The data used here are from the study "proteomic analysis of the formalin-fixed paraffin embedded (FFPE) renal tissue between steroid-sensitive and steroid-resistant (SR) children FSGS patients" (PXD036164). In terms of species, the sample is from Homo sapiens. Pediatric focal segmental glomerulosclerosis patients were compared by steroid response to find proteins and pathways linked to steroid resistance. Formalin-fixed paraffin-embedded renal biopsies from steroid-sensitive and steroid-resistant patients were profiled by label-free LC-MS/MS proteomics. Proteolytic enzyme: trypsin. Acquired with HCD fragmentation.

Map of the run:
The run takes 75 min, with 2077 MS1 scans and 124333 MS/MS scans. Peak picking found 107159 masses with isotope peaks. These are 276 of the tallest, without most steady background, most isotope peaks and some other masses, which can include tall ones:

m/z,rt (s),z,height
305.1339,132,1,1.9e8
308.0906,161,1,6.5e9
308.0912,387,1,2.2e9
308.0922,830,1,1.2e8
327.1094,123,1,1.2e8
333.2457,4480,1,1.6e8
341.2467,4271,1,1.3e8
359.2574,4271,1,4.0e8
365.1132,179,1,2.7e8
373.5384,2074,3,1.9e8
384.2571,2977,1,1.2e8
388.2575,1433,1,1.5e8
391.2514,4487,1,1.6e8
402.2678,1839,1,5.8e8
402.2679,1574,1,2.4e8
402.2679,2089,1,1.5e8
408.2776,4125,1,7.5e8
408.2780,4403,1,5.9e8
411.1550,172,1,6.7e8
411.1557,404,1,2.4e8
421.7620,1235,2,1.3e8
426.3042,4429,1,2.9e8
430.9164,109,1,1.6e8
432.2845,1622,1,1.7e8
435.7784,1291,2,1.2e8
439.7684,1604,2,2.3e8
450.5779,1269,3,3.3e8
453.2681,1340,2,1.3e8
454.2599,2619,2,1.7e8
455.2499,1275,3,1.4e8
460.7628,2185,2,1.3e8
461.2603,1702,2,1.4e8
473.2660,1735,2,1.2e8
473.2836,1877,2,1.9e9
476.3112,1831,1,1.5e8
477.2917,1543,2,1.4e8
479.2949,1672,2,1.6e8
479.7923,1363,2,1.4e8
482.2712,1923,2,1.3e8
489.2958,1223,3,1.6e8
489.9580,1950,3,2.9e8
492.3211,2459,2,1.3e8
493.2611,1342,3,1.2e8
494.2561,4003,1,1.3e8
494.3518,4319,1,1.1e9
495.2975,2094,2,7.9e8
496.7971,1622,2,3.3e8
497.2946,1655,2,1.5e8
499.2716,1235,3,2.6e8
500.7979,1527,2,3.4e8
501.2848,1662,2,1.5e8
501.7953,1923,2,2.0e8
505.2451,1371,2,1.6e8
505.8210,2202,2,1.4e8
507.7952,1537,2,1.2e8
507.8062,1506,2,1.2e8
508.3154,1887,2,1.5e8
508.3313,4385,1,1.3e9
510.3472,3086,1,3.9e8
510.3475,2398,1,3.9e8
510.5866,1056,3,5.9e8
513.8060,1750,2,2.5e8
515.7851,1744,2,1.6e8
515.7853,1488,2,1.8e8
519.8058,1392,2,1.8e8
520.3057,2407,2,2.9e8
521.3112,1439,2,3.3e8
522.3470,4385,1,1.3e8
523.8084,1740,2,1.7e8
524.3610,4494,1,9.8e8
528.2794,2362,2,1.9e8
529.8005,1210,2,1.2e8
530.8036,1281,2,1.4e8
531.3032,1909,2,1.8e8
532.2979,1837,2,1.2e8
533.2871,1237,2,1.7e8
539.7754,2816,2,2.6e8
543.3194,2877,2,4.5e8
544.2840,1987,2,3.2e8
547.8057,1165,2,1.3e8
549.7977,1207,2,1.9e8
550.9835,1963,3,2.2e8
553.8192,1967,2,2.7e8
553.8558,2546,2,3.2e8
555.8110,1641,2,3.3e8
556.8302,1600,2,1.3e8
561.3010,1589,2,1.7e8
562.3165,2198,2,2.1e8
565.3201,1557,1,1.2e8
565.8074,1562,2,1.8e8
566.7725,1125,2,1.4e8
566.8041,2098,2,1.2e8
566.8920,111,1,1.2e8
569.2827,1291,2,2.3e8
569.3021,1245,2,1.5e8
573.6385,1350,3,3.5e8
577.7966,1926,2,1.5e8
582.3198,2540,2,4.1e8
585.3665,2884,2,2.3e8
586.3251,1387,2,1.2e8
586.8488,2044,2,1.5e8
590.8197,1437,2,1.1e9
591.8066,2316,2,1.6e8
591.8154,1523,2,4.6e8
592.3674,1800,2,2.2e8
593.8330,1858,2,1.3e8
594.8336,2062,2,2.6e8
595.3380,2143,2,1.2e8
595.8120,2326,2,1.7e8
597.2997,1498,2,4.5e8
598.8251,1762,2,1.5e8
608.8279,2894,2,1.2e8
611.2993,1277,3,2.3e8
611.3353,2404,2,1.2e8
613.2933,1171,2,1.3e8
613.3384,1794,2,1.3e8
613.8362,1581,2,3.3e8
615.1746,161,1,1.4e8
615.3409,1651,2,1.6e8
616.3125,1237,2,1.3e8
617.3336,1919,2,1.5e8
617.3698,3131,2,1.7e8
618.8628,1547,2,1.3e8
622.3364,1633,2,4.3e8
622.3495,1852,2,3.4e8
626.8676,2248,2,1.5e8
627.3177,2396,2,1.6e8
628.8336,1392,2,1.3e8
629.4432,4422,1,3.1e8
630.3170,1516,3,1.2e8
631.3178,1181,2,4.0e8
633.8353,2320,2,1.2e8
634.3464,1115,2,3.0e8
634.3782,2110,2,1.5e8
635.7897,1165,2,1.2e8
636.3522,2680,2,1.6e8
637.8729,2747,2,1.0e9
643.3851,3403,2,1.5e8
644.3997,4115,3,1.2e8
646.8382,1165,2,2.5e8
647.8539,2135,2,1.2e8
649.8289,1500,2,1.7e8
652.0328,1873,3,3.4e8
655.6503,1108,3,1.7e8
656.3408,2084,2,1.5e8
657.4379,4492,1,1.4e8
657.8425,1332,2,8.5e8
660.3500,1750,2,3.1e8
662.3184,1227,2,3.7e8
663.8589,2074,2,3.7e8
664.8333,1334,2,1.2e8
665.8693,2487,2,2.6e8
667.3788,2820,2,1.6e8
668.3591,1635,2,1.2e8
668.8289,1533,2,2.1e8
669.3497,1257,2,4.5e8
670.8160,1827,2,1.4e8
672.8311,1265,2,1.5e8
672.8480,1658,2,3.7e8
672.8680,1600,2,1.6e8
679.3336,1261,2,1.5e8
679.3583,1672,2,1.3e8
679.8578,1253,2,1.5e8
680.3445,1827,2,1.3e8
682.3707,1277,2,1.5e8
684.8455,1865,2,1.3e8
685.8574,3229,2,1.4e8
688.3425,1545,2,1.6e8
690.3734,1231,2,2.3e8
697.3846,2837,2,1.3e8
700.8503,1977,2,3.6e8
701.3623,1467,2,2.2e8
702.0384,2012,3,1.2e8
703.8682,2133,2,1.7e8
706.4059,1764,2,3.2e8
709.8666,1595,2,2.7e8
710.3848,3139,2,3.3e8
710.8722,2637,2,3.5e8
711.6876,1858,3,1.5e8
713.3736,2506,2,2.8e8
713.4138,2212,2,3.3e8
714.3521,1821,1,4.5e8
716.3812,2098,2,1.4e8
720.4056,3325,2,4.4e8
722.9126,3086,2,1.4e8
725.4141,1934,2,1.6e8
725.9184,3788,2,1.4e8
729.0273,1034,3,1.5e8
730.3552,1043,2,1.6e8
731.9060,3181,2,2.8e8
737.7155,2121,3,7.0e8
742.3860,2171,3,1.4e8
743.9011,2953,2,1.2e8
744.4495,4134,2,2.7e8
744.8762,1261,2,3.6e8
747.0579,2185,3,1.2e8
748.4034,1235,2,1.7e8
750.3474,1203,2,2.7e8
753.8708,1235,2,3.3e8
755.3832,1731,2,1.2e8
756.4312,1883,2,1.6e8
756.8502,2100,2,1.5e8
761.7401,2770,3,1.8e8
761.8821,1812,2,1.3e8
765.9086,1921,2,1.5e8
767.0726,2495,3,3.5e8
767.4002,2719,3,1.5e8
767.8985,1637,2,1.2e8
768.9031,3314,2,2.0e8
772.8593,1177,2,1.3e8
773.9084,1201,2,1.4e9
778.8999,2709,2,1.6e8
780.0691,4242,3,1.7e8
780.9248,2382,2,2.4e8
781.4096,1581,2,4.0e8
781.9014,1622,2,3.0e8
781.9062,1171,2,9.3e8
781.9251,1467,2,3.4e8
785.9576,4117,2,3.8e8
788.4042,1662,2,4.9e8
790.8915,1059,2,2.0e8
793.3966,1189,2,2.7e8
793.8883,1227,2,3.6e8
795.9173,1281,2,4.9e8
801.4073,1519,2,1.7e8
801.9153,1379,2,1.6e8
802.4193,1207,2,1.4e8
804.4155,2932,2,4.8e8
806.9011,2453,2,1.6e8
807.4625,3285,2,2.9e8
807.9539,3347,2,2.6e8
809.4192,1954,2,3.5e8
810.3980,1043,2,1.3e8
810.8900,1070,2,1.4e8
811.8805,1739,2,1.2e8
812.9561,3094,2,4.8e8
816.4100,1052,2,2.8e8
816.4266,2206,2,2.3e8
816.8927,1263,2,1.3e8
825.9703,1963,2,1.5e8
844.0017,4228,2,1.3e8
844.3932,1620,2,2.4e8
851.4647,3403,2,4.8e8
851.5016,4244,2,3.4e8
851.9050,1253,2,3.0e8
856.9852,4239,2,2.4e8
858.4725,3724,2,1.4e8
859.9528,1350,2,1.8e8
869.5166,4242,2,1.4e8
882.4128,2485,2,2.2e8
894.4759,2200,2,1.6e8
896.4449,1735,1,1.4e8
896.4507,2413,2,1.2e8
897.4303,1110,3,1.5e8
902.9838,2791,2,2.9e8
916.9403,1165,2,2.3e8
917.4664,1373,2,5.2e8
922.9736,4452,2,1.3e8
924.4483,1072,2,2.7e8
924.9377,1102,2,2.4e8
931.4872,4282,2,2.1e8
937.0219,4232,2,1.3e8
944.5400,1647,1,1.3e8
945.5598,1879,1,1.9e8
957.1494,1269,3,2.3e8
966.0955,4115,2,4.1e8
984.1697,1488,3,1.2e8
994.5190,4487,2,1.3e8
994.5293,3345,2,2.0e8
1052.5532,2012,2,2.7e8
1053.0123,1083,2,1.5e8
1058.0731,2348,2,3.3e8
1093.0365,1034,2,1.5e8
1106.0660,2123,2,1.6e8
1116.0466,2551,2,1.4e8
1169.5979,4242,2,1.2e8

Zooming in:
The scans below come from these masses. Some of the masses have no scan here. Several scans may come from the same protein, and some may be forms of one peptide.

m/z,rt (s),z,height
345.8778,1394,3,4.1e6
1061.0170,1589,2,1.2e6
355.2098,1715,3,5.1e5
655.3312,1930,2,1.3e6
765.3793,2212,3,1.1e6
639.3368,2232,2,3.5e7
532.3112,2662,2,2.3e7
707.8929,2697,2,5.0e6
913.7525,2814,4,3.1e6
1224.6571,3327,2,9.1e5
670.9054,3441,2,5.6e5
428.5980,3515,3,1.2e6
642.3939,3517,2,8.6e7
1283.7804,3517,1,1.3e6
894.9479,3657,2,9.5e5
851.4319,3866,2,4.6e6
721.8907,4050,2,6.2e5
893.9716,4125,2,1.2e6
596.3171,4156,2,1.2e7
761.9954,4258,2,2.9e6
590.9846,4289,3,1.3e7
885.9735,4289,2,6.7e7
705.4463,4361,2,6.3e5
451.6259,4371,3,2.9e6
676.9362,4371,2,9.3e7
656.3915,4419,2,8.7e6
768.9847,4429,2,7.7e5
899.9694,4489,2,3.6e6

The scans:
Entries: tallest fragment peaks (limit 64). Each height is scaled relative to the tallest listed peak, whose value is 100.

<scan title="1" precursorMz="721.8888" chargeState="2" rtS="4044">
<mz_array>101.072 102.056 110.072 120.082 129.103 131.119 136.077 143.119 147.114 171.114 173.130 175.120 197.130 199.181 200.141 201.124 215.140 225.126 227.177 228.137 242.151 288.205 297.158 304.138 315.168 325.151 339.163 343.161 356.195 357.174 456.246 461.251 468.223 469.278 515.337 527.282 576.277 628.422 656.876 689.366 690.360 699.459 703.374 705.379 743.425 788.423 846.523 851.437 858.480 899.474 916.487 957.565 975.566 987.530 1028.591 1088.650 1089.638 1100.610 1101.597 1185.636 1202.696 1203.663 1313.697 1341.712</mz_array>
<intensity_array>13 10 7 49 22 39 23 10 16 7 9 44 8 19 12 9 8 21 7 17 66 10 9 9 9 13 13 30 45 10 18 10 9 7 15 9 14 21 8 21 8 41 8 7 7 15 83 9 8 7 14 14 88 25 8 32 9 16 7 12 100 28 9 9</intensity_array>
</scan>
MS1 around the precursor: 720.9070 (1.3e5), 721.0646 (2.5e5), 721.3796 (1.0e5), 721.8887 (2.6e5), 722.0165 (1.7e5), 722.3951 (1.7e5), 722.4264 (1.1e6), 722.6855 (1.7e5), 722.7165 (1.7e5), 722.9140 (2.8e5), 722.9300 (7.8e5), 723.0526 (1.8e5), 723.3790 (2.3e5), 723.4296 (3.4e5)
Matches:
1. (+27.99)-NSILAQVLDQSAR (confidence 80%)
From: Programmed cell death protein 5 (PDCD5, O14737), if the peptide is right
Peak identities:
* 175.120 = y1
* 343.161 = b3
* 987.530 = y9
* 689.366 = y6
* 456.246 = b4
* 1100.610 = y10
* 788.423 = y7
* 916.487 = y8
* 576.277 = y5
* 101.072 = immonium Q
* 325.151 = b3-18
* 461.251 = y4
* 315.168 = a3
* 527.282 = b5
* 899.474 = y8-17

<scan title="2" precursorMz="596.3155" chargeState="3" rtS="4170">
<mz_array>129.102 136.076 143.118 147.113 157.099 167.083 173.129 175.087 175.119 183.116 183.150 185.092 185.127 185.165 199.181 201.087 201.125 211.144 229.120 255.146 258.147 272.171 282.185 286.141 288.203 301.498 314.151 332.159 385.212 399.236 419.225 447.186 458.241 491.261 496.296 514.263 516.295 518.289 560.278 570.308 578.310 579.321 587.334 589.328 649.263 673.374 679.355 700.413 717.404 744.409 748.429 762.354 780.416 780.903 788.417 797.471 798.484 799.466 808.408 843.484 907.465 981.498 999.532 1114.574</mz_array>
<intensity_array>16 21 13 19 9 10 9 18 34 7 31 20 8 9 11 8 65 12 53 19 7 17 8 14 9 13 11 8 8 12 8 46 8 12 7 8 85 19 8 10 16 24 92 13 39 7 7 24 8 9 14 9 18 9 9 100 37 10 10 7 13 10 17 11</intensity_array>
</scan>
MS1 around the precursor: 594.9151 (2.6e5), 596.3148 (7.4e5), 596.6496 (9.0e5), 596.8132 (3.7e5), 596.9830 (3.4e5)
Matches:
1. IDIPSFDW(+15.99)PIAPFPR (confidence 85%)
From: 4-aminobutyrate aminotransferase, mitochondrial (ABAT, P80404)
Peak identities:
* 797.471 = y7
* 587.334 = y5
* 516.295 = y4
* 201.125 = a2
* 229.120 = b2
* 447.186 = int. PSFD
* 649.263 = int. PSFDW(+15.99)
* 175.119 = y1
* 183.150 = int. IP-28
* 700.413 = y6
* 185.092 = int. PS
* 255.146 = y2-17
* 272.171 = y2
* 999.532 = y8
* 211.144 = int. IP
* 399.236 = y7^2
* 1114.574 = y9
* 314.151 = int. PSF-18
* 167.083 = int. PS-18
* 570.308 = y5-17
* 157.099 = int. PS-28
* 185.127 = int. IA
* 332.159 = int. PSF

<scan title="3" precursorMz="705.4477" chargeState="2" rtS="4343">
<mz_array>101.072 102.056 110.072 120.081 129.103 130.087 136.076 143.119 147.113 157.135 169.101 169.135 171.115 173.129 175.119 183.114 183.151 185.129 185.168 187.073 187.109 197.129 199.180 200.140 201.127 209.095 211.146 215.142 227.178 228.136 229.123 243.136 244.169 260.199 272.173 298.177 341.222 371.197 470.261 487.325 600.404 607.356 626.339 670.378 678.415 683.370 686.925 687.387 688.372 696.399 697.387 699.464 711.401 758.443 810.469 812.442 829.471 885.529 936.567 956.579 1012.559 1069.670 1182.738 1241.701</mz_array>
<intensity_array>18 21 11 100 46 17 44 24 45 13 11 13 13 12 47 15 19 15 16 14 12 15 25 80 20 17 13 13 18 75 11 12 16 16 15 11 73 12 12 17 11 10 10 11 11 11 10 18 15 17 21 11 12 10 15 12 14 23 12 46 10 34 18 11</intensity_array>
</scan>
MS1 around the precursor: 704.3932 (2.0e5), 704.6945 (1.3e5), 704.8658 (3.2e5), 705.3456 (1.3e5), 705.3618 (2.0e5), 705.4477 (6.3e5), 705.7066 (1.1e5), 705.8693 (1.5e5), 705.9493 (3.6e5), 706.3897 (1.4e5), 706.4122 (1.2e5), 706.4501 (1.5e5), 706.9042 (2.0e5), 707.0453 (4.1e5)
Matches:
1. NLLLAE(+57.02)VINIIK (confidence 90%)
From: 4-aminobutyrate aminotransferase, mitochondrial (ABAT, P80404)
Peak identities:
* 200.140 = a2
* 228.136 = b2
* 341.222 = b3
* 129.103 = y1-18
* 956.579 = y8
* 147.113 = y1
* 1069.670 = y9
* 885.529 = y7
* 1182.738 = y10
* 130.087 = y1-17
* 487.325 = y4
* 260.199 = y2
* 810.469 = b7
* 470.261 = int. LAE(+57.02)V
* 711.401 = b6
* 600.404 = y5
* 699.464 = y6

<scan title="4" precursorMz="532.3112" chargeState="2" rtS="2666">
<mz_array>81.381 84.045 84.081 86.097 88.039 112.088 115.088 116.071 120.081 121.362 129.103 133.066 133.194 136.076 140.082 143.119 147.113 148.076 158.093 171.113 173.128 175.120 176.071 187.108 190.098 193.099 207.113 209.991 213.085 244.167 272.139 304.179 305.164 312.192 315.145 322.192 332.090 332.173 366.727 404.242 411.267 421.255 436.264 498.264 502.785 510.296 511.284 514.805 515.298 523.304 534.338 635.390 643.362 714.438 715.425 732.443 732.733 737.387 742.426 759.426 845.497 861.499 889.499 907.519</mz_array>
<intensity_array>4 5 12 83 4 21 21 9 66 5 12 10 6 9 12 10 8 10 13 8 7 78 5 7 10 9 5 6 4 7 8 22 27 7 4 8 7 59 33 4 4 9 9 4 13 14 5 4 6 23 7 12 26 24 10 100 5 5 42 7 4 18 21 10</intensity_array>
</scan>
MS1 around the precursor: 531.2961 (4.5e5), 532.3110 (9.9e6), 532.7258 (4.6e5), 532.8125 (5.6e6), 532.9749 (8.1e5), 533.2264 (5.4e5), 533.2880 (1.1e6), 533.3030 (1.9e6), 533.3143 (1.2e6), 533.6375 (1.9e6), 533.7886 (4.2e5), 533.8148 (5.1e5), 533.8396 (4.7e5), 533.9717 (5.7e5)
Matches:
1. (+27.99)-FRPTLVFR (confidence 85%)
From: 4-aminobutyrate aminotransferase, mitochondrial (ABAT, P80404)
Peak identities:
* 732.443 = y6
* 86.097 = immonium L/I
* 175.120 = y1
* 120.081 = immonium F
* 332.173 = b2
* 742.426 = b6
* 366.727 = y6^2
* 305.164 = y2-17
* 643.362 = b5
* 714.438 = y6-18
* 523.304 = precursor-18^2
* 304.179 = a2
* 889.499 = b7
* 112.088 = immonium R-17
* 861.499 = a7
* 158.093 = y1-17
* 635.390 = y5
* 148.076 = a1
* 715.425 = y6-17
* 436.264 = y7-17^2
* 421.255 = y3
* 322.192 = y2
* 534.338 = y4
* 312.192 = int. PTL
* 176.071 = b1
* 315.145 = b2-17

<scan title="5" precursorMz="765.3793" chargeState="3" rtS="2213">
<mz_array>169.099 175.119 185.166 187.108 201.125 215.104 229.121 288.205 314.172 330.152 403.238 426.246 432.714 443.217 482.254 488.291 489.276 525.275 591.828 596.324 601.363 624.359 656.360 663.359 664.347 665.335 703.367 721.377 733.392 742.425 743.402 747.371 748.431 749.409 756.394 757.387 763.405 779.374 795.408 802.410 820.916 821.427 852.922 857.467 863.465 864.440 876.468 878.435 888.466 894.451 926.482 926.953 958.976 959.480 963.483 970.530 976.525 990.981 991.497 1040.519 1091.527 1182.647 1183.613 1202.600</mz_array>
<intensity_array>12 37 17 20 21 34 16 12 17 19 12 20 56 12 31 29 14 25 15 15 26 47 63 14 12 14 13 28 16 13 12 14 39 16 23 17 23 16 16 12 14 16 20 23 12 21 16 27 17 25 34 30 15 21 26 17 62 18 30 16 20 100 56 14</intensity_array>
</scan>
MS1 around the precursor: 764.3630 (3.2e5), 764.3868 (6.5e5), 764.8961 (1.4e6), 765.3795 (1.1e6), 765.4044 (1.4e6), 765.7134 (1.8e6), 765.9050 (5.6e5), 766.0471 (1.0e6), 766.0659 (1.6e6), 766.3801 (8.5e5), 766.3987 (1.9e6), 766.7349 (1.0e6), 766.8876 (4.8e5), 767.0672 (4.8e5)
Matches:
1. VDVEFDYDGPLM(+15.99)K(+14.02)TEVPGPR (confidence 25%)
2. VDVEFDYDGPLM(+15.99)KTE(+14.02)VPGPR (confidence 5%)
Positional isomers that this scan does not fully resolve.
From: 4-aminobutyrate aminotransferase, mitochondrial (ABAT, P80404), if the peptide is right
Peak identities (best match):
* 656.360 = y12^2
* 624.359 = y12-64^2
* 175.119 = y1
* 215.104 = b2
* 763.405 = y14-64^2
* 959.480 = y17-64^2+i
* 187.108 = a2
* 852.922 = y15^2
* 426.246 = y4
* 990.981 = y17^2
* 314.172 = b3
* 795.408 = y14^2
* 1040.519 = y18^2
* 958.976 = y17-64^2
* 820.916 = y15-64^2
* 443.217 = b4

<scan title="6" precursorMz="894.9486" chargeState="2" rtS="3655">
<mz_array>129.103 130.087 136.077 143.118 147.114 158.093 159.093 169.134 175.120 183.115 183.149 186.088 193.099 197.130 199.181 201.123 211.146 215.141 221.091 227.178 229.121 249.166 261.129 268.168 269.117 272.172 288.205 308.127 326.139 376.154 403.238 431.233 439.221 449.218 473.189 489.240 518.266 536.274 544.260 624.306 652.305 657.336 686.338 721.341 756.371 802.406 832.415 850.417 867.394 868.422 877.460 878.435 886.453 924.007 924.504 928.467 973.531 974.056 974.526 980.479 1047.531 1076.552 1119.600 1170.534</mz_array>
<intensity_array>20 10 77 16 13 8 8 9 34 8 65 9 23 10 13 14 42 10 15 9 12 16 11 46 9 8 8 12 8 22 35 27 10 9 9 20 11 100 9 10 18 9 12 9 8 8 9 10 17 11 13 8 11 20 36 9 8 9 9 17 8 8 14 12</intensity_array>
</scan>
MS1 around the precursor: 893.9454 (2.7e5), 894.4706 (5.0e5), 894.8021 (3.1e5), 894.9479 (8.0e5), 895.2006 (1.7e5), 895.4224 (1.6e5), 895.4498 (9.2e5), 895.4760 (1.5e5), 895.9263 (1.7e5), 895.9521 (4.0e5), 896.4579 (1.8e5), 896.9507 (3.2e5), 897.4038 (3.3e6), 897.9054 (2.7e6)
Matches:
1. M(+15.99)LDLYSQISSVPIGYS (confidence 99%)
From: 4-aminobutyrate aminotransferase, mitochondrial (ABAT, P80404)
Peak identities:
* 536.274 = y5
* 136.077 = immonium Y
* 268.168 = int. PIG
* 431.233 = int. PIGY
* 376.154 = b3
* 489.240 = b4
* 652.305 = b5
* 867.394 = b7
* 980.479 = b8
* 308.127 = y3-18
* 261.129 = b2
* 518.266 = y5-18
* 197.130 = b2-64
* 439.221 = y4
* 624.306 = a5
* 269.117 = y2
* 326.139 = y3

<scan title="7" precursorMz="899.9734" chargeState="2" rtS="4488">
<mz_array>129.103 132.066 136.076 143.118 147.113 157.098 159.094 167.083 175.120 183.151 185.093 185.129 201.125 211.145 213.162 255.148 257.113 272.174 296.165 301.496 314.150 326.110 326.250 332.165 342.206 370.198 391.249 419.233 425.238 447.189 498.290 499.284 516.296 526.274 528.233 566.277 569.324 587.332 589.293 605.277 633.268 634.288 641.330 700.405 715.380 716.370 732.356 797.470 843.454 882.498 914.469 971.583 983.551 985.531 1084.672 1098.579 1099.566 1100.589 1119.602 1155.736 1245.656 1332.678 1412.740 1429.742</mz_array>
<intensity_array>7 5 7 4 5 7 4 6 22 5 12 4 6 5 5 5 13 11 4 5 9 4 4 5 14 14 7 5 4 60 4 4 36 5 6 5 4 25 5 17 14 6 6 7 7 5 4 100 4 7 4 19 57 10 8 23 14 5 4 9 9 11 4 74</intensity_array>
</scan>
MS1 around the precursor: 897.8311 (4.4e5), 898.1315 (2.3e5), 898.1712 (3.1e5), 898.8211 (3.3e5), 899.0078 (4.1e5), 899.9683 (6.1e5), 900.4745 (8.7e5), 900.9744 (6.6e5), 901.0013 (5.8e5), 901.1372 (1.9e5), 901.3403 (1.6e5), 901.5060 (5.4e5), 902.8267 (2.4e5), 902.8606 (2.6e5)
Compared with scan 2, this peptide measures about 12.01 Da heavier. The peaks in common include scan 2's y1, y2, y4, y5, y6 and y7.
Matches:
1. (+27.99)-IDIPSFDWPIAPFPR (confidence 85%)
From: 4-aminobutyrate aminotransferase, mitochondrial (ABAT, P80404)
Peak identities:
* 797.470 = y7
* 1429.742 = y12
* 447.189 = int. PSFD
* 983.551 = y8
* 516.296 = y4
* 587.332 = y5
* 1098.579 = y9
* 175.120 = y1
* 342.206 = a3
* 370.198 = b3
* 633.268 = int. PSFDW
* 257.113 = b2
* 185.093 = int. PS
* 1332.678 = y11
* 272.174 = y2
* 1245.656 = y10
* 715.380 = y12^2
* 700.405 = y6
* 157.098 = int. PS-28
* 167.083 = int. PS-18
* 255.148 = y2-17
* 211.145 = int. IP
* 183.151 = int. IP-28
* 185.129 = int. IA
* 159.094 = immonium W

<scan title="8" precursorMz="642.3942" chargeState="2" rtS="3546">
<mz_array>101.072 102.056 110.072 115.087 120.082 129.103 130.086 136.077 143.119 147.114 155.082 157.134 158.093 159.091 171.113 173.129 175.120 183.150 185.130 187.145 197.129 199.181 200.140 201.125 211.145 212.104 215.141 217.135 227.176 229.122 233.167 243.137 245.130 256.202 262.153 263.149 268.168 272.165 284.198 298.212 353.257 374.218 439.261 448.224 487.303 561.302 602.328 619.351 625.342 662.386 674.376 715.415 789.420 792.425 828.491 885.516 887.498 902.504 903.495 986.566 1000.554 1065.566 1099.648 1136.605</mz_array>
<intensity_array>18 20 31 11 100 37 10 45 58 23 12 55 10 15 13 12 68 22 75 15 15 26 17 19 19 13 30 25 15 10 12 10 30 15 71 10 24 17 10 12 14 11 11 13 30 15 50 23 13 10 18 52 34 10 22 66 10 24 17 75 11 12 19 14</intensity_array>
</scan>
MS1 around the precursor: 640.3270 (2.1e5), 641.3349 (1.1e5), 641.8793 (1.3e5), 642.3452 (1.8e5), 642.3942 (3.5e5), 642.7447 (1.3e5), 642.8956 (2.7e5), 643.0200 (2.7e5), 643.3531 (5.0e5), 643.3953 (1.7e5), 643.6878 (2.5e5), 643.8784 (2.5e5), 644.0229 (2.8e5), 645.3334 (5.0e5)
Matches:
1. ALLTGLLDLQAR (confidence 99%)
From: 4-aminobutyrate aminotransferase, mitochondrial (ABAT, P80404)
Peak identities:
* 986.566 = y9
* 185.130 = b2
* 175.120 = y1
* 885.516 = y8
* 157.134 = a2
* 715.415 = y6
* 602.328 = y5
* 487.303 = y4
* 828.491 = y7
* 1099.648 = y10
* 101.072 = immonium Q
* 298.212 = b3
* 374.218 = y3
* 158.093 = y1-17
* 284.198 = int. GLL

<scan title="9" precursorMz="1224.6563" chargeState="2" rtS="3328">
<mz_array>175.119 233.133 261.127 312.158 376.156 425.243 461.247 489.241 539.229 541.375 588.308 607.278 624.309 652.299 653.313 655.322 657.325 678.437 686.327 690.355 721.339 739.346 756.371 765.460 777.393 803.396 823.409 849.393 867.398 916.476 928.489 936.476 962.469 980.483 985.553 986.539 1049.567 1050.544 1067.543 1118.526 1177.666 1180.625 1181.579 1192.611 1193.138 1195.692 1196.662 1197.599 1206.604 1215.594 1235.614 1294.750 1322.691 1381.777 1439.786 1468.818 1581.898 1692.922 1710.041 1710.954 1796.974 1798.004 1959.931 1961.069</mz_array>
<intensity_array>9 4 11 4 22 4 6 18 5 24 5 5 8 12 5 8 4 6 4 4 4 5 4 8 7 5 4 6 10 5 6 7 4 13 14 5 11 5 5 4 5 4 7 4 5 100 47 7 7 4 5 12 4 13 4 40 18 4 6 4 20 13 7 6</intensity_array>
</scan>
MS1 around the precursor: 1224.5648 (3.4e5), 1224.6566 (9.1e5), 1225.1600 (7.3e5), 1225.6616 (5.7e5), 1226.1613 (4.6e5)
Against scan 6, this peptide measures about 659.42 Da heavier. Recurring here: that scan's b2, b3, b4, b5, b7 and b8. Shifted by that mass: that scan's y3 to 985.553 (y9 here), y5 to 1195.692 (y11 here).
Matches:
1. M(+15.99)LDLYSQISSVPIGYSHPALLK (confidence 99%)
From: 4-aminobutyrate aminotransferase, mitochondrial (ABAT, P80404)
Peak identities:
* 1195.692 = y11
* 1468.818 = y14
* 541.375 = y5
* 376.156 = b3
* 1796.974 = y17
* 1581.898 = y15
* 489.241 = b4
* 985.553 = y9
* 1381.777 = y13
* 980.483 = b8
* 652.299 = b5
* 1294.750 = y12
* 261.127 = b2
* 867.398 = b7
* 624.309 = a5
* 655.322 = int. PIGYSH
* 765.460 = y7
* 678.437 = y6
* 461.247 = a4
* 849.393 = b7-18
* 588.308 = b5-64
* 1177.666 = y11-18
* 739.346 = b6
* 1235.614 = b11-18
* 916.476 = b8-64
* 803.396 = b7-64
* 962.469 = b8-18
* 1692.922 = y16-17
* 312.158 = b3-64
* 425.243 = b4-64
* 233.133 = a2

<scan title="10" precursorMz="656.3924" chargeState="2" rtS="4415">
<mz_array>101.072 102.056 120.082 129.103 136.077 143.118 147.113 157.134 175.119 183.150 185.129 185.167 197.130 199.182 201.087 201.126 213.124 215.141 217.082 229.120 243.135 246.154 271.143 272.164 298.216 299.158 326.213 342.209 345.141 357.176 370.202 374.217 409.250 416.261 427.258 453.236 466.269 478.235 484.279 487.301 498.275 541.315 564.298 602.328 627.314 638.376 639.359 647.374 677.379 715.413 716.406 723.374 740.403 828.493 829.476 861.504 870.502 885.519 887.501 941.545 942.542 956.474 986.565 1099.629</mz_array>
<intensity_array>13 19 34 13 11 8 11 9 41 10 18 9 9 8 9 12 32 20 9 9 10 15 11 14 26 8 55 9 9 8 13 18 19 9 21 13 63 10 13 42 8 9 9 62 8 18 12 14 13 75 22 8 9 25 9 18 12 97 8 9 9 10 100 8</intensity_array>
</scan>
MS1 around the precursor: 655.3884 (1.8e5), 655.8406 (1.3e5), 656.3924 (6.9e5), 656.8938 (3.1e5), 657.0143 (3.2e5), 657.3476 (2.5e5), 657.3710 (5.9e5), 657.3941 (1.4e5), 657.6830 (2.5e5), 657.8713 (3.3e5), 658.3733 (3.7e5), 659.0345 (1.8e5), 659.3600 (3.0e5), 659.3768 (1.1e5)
Against scan 8, the neutral mass is about 28.00 Da heavier. The peaks in common include that scan's y1, y3, y4, y5, y6, y7, y8 and y9. Shifted by that mass: that scan's b2 to 213.124, b3 to 326.213.
Matches:
1. (+27.99)-ALLTGLLDLQAR (confidence 90%)
From: 4-aminobutyrate aminotransferase, mitochondrial (ABAT, P80404)
Peak identities:
* 986.565 = y9
* 885.519 = y8
* 715.413 = y6
* 466.269 = b5-18
* 602.328 = y5
* 326.213 = b3
* 487.301 = y4
* 175.119 = y1
* 213.124 = b2
* 298.216 = a3
* 828.493 = y7
* 427.258 = b4
* 215.141 = int. LT
* 409.250 = b4-18
* 185.129 = a2
* 374.217 = y3
* 246.154 = y2
* 272.164 = int. LTG
* 101.072 = immonium Q
* 484.279 = b5
* 201.126 = int. LD-28
* 229.120 = int. LD
* 197.130 = int. LT-18
* 357.176 = int. DLQ

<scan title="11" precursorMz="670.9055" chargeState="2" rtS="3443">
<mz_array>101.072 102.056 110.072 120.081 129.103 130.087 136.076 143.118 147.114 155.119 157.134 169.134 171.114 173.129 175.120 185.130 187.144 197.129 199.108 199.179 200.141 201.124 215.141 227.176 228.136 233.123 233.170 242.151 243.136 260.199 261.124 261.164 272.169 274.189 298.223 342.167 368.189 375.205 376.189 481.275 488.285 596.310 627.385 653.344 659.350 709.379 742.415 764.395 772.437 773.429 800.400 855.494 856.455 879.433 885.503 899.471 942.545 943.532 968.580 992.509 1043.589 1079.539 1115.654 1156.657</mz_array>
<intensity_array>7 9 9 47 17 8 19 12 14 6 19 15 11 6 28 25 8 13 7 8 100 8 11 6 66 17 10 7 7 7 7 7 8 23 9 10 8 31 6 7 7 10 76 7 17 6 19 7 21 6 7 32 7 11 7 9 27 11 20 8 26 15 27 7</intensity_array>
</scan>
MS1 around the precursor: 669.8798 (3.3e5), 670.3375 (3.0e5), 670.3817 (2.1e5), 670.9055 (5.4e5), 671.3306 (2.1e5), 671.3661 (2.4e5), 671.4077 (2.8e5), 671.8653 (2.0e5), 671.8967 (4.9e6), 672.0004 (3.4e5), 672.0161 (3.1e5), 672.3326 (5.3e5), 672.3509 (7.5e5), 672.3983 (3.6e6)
Compared with scan 8, the neutral mass is about 57.02 Da heavier. The peaks in common include scan 8's b2 and y1. Moved by the same mass: scan 8's y5 to 659.350, y6 to 772.437, y8 to 942.545, y9 to 1043.589.
Matches:
1. ALLTGLLD(+57.02)LQAR (confidence 70%)
From: 4-aminobutyrate aminotransferase, mitochondrial (ABAT, P80404), if the peptide is right
Peak identities:
* 175.120 = y1
* 942.545 = y8
* 1043.589 = y9
* 185.130 = b2
* 772.437 = y6
* 157.134 = a2
* 659.350 = y5
* 101.072 = immonium Q

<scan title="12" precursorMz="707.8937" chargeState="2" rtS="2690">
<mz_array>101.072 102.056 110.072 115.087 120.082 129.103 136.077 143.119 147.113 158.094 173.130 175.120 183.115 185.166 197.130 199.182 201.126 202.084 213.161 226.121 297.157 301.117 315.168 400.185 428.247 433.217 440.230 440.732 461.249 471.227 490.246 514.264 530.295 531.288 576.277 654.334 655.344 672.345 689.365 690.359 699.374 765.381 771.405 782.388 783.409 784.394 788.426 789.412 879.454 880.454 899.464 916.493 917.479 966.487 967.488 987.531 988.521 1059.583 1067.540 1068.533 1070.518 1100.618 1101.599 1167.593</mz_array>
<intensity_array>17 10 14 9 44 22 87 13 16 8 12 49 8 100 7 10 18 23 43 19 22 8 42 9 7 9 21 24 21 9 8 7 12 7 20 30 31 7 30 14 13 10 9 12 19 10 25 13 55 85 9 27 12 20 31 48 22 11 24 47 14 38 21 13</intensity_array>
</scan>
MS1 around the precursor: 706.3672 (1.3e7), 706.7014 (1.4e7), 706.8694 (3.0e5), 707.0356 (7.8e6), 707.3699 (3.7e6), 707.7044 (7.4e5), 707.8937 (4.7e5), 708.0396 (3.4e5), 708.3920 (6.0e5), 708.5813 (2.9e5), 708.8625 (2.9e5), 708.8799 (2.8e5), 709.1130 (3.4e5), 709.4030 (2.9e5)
Matches:
1. NSILAQVLDQSAR (confidence 99%)
From: Programmed cell death protein 5 (PDCD5, O14737)
Peak identities:
* 175.120 = y1
* 987.531 = y9
* 315.168 = b3
* 1100.618 = y10
* 689.365 = y6
* 916.493 = y8
* 788.426 = y7
* 202.084 = b2
* 297.157 = b3-18
* 461.249 = y4
* 576.277 = y5
* 101.072 = immonium Q
* 699.374 = precursor-17^2
* 771.405 = y7-17
* 899.464 = y8-17
* 158.094 = y1-17
* 672.345 = y6-17
* 428.247 = b4

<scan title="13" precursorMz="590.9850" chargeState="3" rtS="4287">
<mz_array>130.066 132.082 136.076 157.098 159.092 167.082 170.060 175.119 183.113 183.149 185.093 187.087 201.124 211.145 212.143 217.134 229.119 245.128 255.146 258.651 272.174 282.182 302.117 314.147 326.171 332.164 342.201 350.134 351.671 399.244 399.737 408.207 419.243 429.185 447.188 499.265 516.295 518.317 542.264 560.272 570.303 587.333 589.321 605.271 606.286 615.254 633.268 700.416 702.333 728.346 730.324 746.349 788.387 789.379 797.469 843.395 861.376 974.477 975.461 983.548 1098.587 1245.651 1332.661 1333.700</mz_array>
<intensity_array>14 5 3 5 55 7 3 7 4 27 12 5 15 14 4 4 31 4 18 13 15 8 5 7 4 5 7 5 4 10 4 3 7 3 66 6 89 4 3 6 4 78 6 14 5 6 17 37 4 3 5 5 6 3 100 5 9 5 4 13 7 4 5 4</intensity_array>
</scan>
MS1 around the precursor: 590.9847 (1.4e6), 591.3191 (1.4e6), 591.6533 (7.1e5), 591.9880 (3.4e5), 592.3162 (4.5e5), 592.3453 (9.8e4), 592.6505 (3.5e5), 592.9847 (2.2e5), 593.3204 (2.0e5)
Relative to scan 2, the neutral mass is about 15.99 Da lighter. The peaks in common include scan 2's b2, y1, y2, y4, y5, y6, y7 and y7^2. Shifted by that mass: that scan's y8 to 983.548, y9 to 1098.587.
Matches:
1. IDIPSFDWPIAPFPR (confidence 99%)
From: 4-aminobutyrate aminotransferase, mitochondrial (ABAT, P80404)
Peak identities:
* 797.469 = y7
* 516.295 = y4
* 587.333 = y5
* 447.188 = int. PSFD
* 159.092 = immonium W
* 700.416 = y6
* 229.119 = b2
* 183.149 = int. IP-28
* 255.146 = y2-17
* 633.268 = int. PSFDW
* 272.174 = y2
* 201.124 = a2
* 211.145 = int. IP
* 983.548 = y8
* 258.651 = y4^2
* 185.093 = int. PS
* 399.244 = y7^2
* 282.182 = int. PIA
* 1098.587 = y9
* 175.119 = y1
* 167.082 = int. PS-18
* 342.201 = b3
* 419.243 = y3
* 788.387 = b7
* 499.265 = y4-17
* 974.477 = b8
* 157.098 = int. PS-28
* 350.134 = int. SFD
* 332.164 = int. PSF
* 1332.661 = y11
* 730.324 = int. PSFDWP
* 302.117 = int. DW
* 570.303 = y5-17
* 1245.651 = y10
* 245.128 = int. PF
* 326.171 = int. DIP
* 217.134 = int. PF-28

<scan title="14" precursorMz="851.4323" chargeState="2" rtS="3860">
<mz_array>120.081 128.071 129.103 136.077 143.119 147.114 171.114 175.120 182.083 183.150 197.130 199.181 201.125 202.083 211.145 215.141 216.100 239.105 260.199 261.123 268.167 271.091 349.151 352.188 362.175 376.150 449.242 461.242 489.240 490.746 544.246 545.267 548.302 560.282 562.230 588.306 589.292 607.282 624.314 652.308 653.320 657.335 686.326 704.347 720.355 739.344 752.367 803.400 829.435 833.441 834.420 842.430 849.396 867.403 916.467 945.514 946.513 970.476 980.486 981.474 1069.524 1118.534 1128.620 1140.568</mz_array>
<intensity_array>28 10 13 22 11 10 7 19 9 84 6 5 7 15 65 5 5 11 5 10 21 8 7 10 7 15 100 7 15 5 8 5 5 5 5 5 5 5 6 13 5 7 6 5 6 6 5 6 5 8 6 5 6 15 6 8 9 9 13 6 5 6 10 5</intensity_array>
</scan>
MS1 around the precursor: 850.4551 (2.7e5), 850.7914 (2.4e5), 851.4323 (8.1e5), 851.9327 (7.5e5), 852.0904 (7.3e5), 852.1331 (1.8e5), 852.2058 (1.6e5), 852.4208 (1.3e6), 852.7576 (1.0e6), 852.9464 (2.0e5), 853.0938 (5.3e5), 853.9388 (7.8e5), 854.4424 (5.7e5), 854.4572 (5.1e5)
Compared with scan 6, this peptide measures about 87.03 Da lighter. The peaks in common include scan 6's b2, b3, b4, b5, b7 and b8. Moved by the same mass: scan 6's y2 to 182.083 (y1 here), y3 to 239.105 (y2 here), y4 to 352.188 (y3 here), y5 to 449.242 (y4 here).
Matches:
1. M(+15.99)LDLYSQISSVPIGY (confidence 99%)
From: 4-aminobutyrate aminotransferase, mitochondrial (ABAT, P80404)
Peak identities:
* 449.242 = y4
* 136.077 = immonium Y
* 268.167 = int. PIG
* 867.403 = b7
* 489.240 = b4
* 376.150 = b3
* 652.308 = b5
* 980.486 = b8
* 239.105 = y2
* 352.188 = y3
* 261.123 = b2
* 946.513 = y9-17
* 182.083 = y1
* 945.514 = y9-18
* 461.242 = a4
* 624.314 = a5
* 739.344 = b6
* 197.130 = b2-64
* 849.396 = b7-18
* 803.400 = b7-64
* 548.302 = y5
* 588.306 = b5-64
* 842.430 = precursor-18^2

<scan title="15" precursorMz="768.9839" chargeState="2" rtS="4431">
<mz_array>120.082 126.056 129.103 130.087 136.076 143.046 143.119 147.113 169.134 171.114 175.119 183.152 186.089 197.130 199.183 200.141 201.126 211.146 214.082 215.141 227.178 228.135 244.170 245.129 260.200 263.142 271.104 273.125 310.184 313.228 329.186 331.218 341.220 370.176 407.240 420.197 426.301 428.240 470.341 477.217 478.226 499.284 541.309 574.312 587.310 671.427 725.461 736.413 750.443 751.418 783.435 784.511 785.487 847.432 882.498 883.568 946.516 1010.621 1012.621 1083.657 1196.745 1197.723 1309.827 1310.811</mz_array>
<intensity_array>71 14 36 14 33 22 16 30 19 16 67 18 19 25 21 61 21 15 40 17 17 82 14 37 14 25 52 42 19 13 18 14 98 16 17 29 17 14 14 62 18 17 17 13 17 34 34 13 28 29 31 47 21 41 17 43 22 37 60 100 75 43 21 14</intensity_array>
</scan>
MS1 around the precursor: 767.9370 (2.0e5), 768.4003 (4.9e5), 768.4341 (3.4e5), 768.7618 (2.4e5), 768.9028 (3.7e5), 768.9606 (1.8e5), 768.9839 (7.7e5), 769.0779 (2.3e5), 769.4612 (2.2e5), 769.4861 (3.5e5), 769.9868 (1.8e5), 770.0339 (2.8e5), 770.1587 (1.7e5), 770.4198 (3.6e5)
Against scan 3, the neutral mass is about 127.07 Da heavier. The peaks in common include scan 3's b2 and b3. Shifted by that mass: that scan's y7 to 1012.621 (y8 here), y8 to 1083.657 (y9 here), y9 to 1196.745 (y10 here), y10 to 1309.827 (y11 here).
Matches:
1. NLLLAEVINIIK(+27.99)R (confidence 90%)
From: 4-aminobutyrate aminotransferase, mitochondrial (ABAT, P80404)
Peak identities:
* 1083.657 = y9
* 341.220 = b3
* 228.135 = b2
* 1196.745 = y10
* 175.119 = y1
* 200.141 = a2
* 1012.621 = y8
* 784.511 = y6
* 883.568 = y7
* 671.427 = y5
* 1309.827 = y11
* 313.228 = a3

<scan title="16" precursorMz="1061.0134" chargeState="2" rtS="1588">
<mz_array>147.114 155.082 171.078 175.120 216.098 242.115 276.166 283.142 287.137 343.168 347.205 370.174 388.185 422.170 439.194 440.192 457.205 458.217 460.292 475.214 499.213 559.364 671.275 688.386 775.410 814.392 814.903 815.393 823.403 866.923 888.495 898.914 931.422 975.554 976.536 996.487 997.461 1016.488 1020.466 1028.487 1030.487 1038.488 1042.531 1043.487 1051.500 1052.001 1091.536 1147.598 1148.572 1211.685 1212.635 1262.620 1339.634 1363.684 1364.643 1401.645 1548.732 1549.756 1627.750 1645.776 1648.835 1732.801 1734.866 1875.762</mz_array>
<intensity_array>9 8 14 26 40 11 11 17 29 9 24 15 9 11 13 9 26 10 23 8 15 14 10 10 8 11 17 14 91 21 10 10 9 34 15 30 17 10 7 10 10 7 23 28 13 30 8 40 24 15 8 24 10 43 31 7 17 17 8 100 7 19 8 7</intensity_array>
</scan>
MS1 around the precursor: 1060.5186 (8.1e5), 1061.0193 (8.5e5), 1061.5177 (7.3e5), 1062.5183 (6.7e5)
Matches:
1. EGRPSGEAFVELESEEEVK (confidence 90%)
From: Heterogeneous nuclear ribonucleoprotein H2 (HNRNPH2, P55795)
Peak identities:
* 996.487 = y18^2
* 1052.001 = precursor-18^2
* 457.205 = b9-18^2
* 1030.487 = b10
* 147.114 = y1
* 343.168 = b3
* 931.422 = b9
* 1401.645 = b13

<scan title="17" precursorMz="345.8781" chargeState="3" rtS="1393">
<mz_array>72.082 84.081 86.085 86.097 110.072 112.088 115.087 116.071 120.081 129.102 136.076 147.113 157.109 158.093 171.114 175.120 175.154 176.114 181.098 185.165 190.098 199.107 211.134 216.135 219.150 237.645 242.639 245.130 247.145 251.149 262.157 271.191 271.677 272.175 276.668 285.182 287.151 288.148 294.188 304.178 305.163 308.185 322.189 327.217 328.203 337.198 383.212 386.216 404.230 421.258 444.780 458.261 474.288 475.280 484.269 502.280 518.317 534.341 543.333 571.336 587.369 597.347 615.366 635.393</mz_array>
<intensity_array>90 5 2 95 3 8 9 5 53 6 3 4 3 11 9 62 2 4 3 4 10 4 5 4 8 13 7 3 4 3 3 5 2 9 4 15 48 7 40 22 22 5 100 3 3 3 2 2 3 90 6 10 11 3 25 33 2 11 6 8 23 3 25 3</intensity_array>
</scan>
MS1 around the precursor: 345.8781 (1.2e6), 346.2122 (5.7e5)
Compared with scan 4, the neutral mass is about 28.00 Da lighter. Shared peaks include that scan's y1, y2, y3, y4 and y5. Moved by the same mass: that scan's b2 to 304.178, b5 to 615.366.
Matches:
1. FRPTLVFR (confidence 99%)
From: 4-aminobutyrate aminotransferase, mitochondrial (ABAT, P80404)
Peak identities:
* 322.189 = y2
* 86.097 = immonium L/I
* 72.082 = immonium V
* 421.258 = y3
* 175.120 = y1
* 120.081 = immonium F
* 287.151 = b2-17
* 502.280 = b4
* 484.269 = b4-18
* 615.366 = b5
* 587.369 = a5
* 305.163 = y2-17
* 304.178 = b2
* 158.093 = y1-17
* 474.288 = a4
* 534.341 = y4
* 171.114 = int. PT-28
* 219.150 = int. VF-28
* 112.088 = immonium R-17
* 242.639 = b4-18^2
* 444.780 = y7^2
* 308.185 = b5^2
* 211.134 = y3^2
* 247.145 = int. VF
* 199.107 = int. PT
* 157.109 = y1-18
* 181.098 = int. PT-18
* 635.393 = y5
* 404.230 = y3-17
* 597.347 = b5-18

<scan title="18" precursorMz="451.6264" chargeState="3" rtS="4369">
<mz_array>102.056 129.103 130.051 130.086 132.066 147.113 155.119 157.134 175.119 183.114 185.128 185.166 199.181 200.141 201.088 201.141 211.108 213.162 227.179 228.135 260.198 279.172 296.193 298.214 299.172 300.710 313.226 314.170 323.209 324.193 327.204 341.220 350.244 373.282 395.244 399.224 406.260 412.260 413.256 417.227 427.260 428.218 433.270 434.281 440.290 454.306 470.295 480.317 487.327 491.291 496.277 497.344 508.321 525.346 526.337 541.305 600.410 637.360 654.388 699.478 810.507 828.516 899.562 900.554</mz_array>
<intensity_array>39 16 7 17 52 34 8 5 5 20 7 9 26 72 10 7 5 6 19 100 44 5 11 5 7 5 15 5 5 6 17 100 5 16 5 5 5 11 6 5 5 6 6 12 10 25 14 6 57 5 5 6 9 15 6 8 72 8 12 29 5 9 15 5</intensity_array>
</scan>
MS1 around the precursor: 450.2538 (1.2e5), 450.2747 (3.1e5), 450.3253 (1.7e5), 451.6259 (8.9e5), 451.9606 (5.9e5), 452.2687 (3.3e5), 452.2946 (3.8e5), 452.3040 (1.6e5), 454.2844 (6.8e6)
Against scan 3, the neutral mass is about 57.02 Da lighter. Shared peaks include scan 3's b2, b3, y1, y2, y4, y5 and y6. Shifted by that mass: that scan's b6 to 654.388, y7 to 828.516, y8 to 899.562.
Matches:
1. NLLLAEVINIIK (confidence 99%)
From: 4-aminobutyrate aminotransferase, mitochondrial (ABAT, P80404)
Peak identities:
* 228.135 = b2
* 341.220 = b3
* 200.141 = a2
* 600.410 = y5
* 487.327 = y4
* 260.198 = y2
* 102.056 = immonium E
* 147.113 = y1
* 699.478 = y6
* 199.181 = int. LL-28
* 454.306 = b4
* 227.179 = int. LL
* 327.204 = int. VIN
* 130.086 = y1-17
* 129.103 = y1-18
* 373.282 = y3
* 899.562 = y8
* 525.346 = b5
* 313.226 = a3
* 470.295 = y4-17
* 654.388 = b6
* 201.088 = int. AE
* 440.290 = int. VINI
* 185.166 = int. VI-28
* 828.516 = y7
* 508.321 = b5-17
* 637.360 = b6-17
* 185.128 = int. LA
* 497.344 = a5
* 324.193 = b3-17
* 213.162 = int. VI
* 810.507 = y7-18
* 323.209 = b3-18
* 157.134 = int. LA-28
* 211.108 = b2-17
* 298.214 = int. LLA
* 427.260 = int. LLAE
* 300.710 = y5^2
* 314.170 = int. LAE
* 350.244 = y6^2

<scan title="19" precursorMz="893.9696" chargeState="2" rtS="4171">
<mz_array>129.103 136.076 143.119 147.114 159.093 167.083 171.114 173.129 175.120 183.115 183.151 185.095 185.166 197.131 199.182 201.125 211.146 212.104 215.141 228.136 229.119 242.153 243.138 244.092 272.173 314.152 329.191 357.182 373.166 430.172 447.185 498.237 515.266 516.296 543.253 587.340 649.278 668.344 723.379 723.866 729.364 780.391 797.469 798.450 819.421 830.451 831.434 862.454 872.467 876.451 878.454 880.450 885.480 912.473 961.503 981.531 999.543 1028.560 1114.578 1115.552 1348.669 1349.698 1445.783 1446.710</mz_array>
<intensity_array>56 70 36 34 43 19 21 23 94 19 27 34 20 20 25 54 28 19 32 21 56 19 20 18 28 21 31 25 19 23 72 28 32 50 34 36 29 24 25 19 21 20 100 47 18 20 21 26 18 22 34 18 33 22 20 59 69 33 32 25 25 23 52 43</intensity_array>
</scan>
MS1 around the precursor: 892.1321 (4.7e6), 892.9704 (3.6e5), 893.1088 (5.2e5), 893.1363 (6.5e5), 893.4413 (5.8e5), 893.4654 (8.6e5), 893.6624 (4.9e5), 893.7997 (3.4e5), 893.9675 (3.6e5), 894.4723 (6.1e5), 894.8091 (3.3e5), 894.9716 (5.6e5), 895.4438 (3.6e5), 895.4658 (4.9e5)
The same neutral mass as scan 2, at another charge and at about the same time. Shared peaks include that scan's b2, y1, y2, y4, y5, y7, y8 and y9.
Matches:
1. IDIPSFDW(+15.99)PIAPFPR (confidence 75%)
From: 4-aminobutyrate aminotransferase, mitochondrial (ABAT, P80404), if the peptide is right
Peak identities:
* 797.469 = y7
* 175.120 = y1
* 999.543 = y8
* 229.119 = b2
* 201.125 = a2
* 516.296 = y4
* 159.093 = immonium W
* 587.340 = y5
* 1114.578 = y9
* 272.173 = y2
* 1348.669 = y11

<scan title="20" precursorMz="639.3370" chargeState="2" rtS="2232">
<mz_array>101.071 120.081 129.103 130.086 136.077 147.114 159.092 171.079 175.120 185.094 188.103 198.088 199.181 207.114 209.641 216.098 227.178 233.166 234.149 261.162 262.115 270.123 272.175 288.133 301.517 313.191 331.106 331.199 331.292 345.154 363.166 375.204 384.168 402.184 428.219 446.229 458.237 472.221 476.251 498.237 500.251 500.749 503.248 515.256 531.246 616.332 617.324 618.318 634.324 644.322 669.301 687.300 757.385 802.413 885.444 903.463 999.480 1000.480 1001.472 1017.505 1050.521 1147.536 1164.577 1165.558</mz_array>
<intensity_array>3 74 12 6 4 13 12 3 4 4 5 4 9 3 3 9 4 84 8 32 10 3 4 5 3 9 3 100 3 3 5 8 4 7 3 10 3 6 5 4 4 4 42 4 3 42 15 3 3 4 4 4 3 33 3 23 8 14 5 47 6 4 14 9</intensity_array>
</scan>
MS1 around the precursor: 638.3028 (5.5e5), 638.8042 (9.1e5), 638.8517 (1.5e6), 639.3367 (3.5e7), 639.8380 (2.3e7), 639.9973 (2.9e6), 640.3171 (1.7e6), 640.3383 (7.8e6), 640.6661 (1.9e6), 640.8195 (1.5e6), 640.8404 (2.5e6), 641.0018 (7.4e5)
Matches:
1. IFNTWLGDPSK (confidence 99%)
From: 4-aminobutyrate aminotransferase, mitochondrial (ABAT, P80404)
Peak identities:
* 331.199 = y3
* 233.166 = a2
* 120.081 = immonium F
* 1017.505 = y9
* 616.332 = y6
* 503.248 = y5
* 802.413 = y7
* 261.162 = b2
* 903.463 = y8
* 1000.480 = y9-17
* 1164.577 = y10
* 147.114 = y1
* 129.103 = y1-18
* 159.092 = immonium W
* 446.229 = y4
* 216.098 = int. NT
* 313.191 = y3-18
* 375.204 = b3
* 234.149 = y2
* 130.086 = y1-17
* 472.221 = int. WLGD
* 188.103 = int. NT-28
* 363.166 = int. FNT
* 476.251 = b4
* 1147.536 = y10-17
* 185.094 = int. PS
* 500.749 = y9-17^2
* 198.088 = int. NT-18
* 500.251 = y9-18^2
* 644.322 = b5-18
* 428.219 = y4-18
* 885.444 = y8-18
* 458.237 = b4-18

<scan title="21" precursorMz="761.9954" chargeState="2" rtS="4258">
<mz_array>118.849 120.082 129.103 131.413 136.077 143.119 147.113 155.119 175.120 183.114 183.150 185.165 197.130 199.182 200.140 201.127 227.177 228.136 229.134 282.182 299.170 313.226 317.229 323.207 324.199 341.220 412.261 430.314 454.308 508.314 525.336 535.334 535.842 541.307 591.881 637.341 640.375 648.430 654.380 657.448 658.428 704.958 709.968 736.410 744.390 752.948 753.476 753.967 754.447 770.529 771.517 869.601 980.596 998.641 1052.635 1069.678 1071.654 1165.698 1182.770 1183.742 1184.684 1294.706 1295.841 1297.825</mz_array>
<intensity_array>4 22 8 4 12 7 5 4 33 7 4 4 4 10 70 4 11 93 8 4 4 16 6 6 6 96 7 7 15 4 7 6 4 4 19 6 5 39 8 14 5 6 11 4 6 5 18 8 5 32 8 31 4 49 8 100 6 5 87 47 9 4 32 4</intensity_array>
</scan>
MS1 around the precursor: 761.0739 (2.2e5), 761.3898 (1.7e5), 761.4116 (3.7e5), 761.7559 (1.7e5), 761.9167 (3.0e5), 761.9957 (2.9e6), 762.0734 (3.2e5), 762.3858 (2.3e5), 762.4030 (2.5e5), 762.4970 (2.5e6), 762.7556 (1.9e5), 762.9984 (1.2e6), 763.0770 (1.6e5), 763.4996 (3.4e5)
Against scan 15, the neutral mass is about 13.98 Da lighter. The peaks in common include scan 15's b2, b3 and y1. Shifted by that mass: that scan's y5 to 657.448, y6 to 770.529, y7 to 869.601, y8 to 998.641, y9 to 1069.678.
Matches:
1. NLLLAEVINIIK(+14.02)R (confidence 90%)
From: 4-aminobutyrate aminotransferase, mitochondrial (ABAT, P80404)
Peak identities:
* 1069.678 = y9
* 341.220 = b3
* 228.136 = b2
* 1182.770 = y10
* 200.140 = a2
* 998.641 = y8
* 648.430 = y11^2
* 175.120 = y1
* 1295.841 = y11
* 770.529 = y6
* 869.601 = y7
* 591.881 = y10^2
* 753.476 = precursor-17^2
* 313.226 = a3
* 454.308 = b4
* 657.448 = y5
* 227.177 = int. LL
* 199.182 = int. LL-28
* 1052.635 = y9-17
* 654.380 = b6
* 525.336 = b5
* 430.314 = y3
* 535.334 = y9^2
* 323.207 = b3-18
* 324.199 = b3-17
* 317.229 = y2
* 704.958 = y12^2
* 736.410 = b7-17
* 508.314 = b5-17
* 980.596 = b9

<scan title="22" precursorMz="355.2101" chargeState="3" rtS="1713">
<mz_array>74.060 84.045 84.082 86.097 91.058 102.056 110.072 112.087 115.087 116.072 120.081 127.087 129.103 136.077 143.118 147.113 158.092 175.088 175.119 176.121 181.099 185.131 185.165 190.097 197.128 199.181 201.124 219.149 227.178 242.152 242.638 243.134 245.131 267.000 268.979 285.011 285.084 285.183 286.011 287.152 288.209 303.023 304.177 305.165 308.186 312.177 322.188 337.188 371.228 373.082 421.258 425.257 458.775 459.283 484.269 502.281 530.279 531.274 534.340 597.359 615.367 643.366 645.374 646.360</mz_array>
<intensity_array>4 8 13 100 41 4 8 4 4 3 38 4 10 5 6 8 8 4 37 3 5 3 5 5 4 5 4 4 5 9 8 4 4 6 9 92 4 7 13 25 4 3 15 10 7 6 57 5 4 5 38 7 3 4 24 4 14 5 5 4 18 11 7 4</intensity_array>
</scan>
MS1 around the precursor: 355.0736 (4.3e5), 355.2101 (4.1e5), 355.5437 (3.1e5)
The same neutral mass as scan 4, in a different charge state, but 16 min earlier. A modification may sit on another residue here, which would move the fragments between the two sites. The peaks in common include scan 4's b5, y1, y2, y3 and y4.
Matches:
1. FRPT(+27.99)LVFR (confidence 85%)
From: 4-aminobutyrate aminotransferase, mitochondrial (ABAT, P80404)
Peak identities:
* 86.097 = immonium L/I
* 322.188 = y2
* 421.258 = y3
* 120.081 = immonium F
* 175.119 = y1
* 287.152 = b2-17
* 615.367 = a5
* 304.177 = b2
* 530.279 = b4
* 643.366 = b5
* 305.165 = y2-17
* 158.092 = y1-17
* 645.374 = y5-18
* 534.340 = y4
* 646.360 = y5-17
* 112.087 = immonium R-17
* 243.134 = int. T(+27.99)L
* 502.281 = a4
* 458.775 = y7^2
* 176.121 = y1+i

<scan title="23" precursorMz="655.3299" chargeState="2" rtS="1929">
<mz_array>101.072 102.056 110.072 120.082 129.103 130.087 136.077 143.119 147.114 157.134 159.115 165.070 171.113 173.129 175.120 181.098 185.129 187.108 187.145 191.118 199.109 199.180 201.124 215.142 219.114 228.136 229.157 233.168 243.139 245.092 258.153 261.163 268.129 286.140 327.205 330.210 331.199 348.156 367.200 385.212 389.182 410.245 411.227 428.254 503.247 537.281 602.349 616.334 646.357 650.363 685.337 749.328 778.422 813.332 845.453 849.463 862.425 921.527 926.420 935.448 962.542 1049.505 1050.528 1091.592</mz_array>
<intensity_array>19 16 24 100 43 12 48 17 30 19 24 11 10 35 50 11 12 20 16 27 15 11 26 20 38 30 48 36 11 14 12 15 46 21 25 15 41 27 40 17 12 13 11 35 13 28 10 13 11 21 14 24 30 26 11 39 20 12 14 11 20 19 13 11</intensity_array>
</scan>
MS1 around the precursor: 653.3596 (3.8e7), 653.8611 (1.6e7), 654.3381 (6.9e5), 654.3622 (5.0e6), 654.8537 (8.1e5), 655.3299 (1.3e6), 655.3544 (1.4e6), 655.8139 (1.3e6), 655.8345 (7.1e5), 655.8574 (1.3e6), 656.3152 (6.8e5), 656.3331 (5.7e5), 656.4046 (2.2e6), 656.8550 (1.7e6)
Relative to scan 20, this peptide measures about 31.99 Da heavier. Shared peaks include that scan's b2, y1, y3, y5 and y6. Shifted by that mass: scan 20's y8 to 935.448, y9 to 1049.505.
Matches:
1. IFNTW(+31.99)LGDPSK (confidence 75%)
From: 4-aminobutyrate aminotransferase, mitochondrial (ABAT, P80404), if the peptide is right
Peak identities:
* 120.082 = immonium F
* 129.103 = y1-18
* 331.199 = y3
* 233.168 = a2
* 147.114 = y1
* 1049.505 = y9
* 261.163 = b2
* 503.247 = y5
* 616.334 = y6
* 130.087 = y1-17
* 935.448 = y8

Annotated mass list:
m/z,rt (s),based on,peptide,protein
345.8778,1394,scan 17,FRPTLVFR,ABAT
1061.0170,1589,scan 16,EGRPSGEAFVELESEEEVK,HNRNPH2
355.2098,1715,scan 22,FRPT(+27.99)LVFR,ABAT
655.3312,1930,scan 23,IFNTW(+31.99)LGDPSK (uncertain),"ABAT, if the peptide is right"
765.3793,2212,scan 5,VDVEFDYDGPLM(+15.99)K(+14.02)TEVPGPR (only a guess),"ABAT, if the peptide is right"
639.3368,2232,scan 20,IFNTWLGDPSK,ABAT
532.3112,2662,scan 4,(+27.99)-FRPTLVFR,ABAT
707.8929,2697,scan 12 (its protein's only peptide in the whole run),NSILAQVLDQSAR,PDCD5 (rests on one peptide)
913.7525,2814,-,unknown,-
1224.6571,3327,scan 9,M(+15.99)LDLYSQISSVPIGYSHPALLK,ABAT
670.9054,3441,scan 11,ALLTGLLD(+57.02)LQAR (uncertain),"ABAT, if the peptide is right"
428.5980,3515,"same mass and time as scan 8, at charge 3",ALLTGLLDLQAR,ABAT
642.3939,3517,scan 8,ALLTGLLDLQAR,ABAT
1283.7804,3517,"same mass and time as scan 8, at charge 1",ALLTGLLDLQAR,ABAT
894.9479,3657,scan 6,M(+15.99)LDLYSQISSVPIGYS,ABAT
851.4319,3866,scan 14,M(+15.99)LDLYSQISSVPIGY,ABAT
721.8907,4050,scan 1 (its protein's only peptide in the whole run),(+27.99)-NSILAQVLDQSAR (uncertain),"PDCD5, if the peptide is right (rests on one peptide)"
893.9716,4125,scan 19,IDIPSFDW(+15.99)PIAPFPR (uncertain),"ABAT, if the peptide is right"
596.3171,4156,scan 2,IDIPSFDW(+15.99)PIAPFPR,ABAT
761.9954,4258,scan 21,NLLLAEVINIIK(+14.02)R,ABAT
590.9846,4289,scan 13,IDIPSFDWPIAPFPR,ABAT
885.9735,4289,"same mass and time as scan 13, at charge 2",IDIPSFDWPIAPFPR,ABAT
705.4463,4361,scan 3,NLLLAE(+57.02)VINIIK,ABAT
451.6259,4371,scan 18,NLLLAEVINIIK,ABAT
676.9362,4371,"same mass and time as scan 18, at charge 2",NLLLAEVINIIK,ABAT
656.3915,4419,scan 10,(+27.99)-ALLTGLLDLQAR,ABAT
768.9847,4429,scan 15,NLLLAEVINIIK(+27.99)R,ABAT
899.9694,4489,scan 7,(+27.99)-IDIPSFDWPIAPFPR,ABAT

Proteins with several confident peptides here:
- Scans 2, 3, 4, 6, 7, 8, 9, 10, 13, 14, 15, 17, 18, 20, 21 and 22: 9 peptides of 4-aminobutyrate aminotransferase, mitochondrial (ABAT, P80404). These scans cover residues 93-114, 236-250, 378-401, 414-425 and 474-481 of its 500 residues. Scans 5, 11, 19 and 23 may belong here too.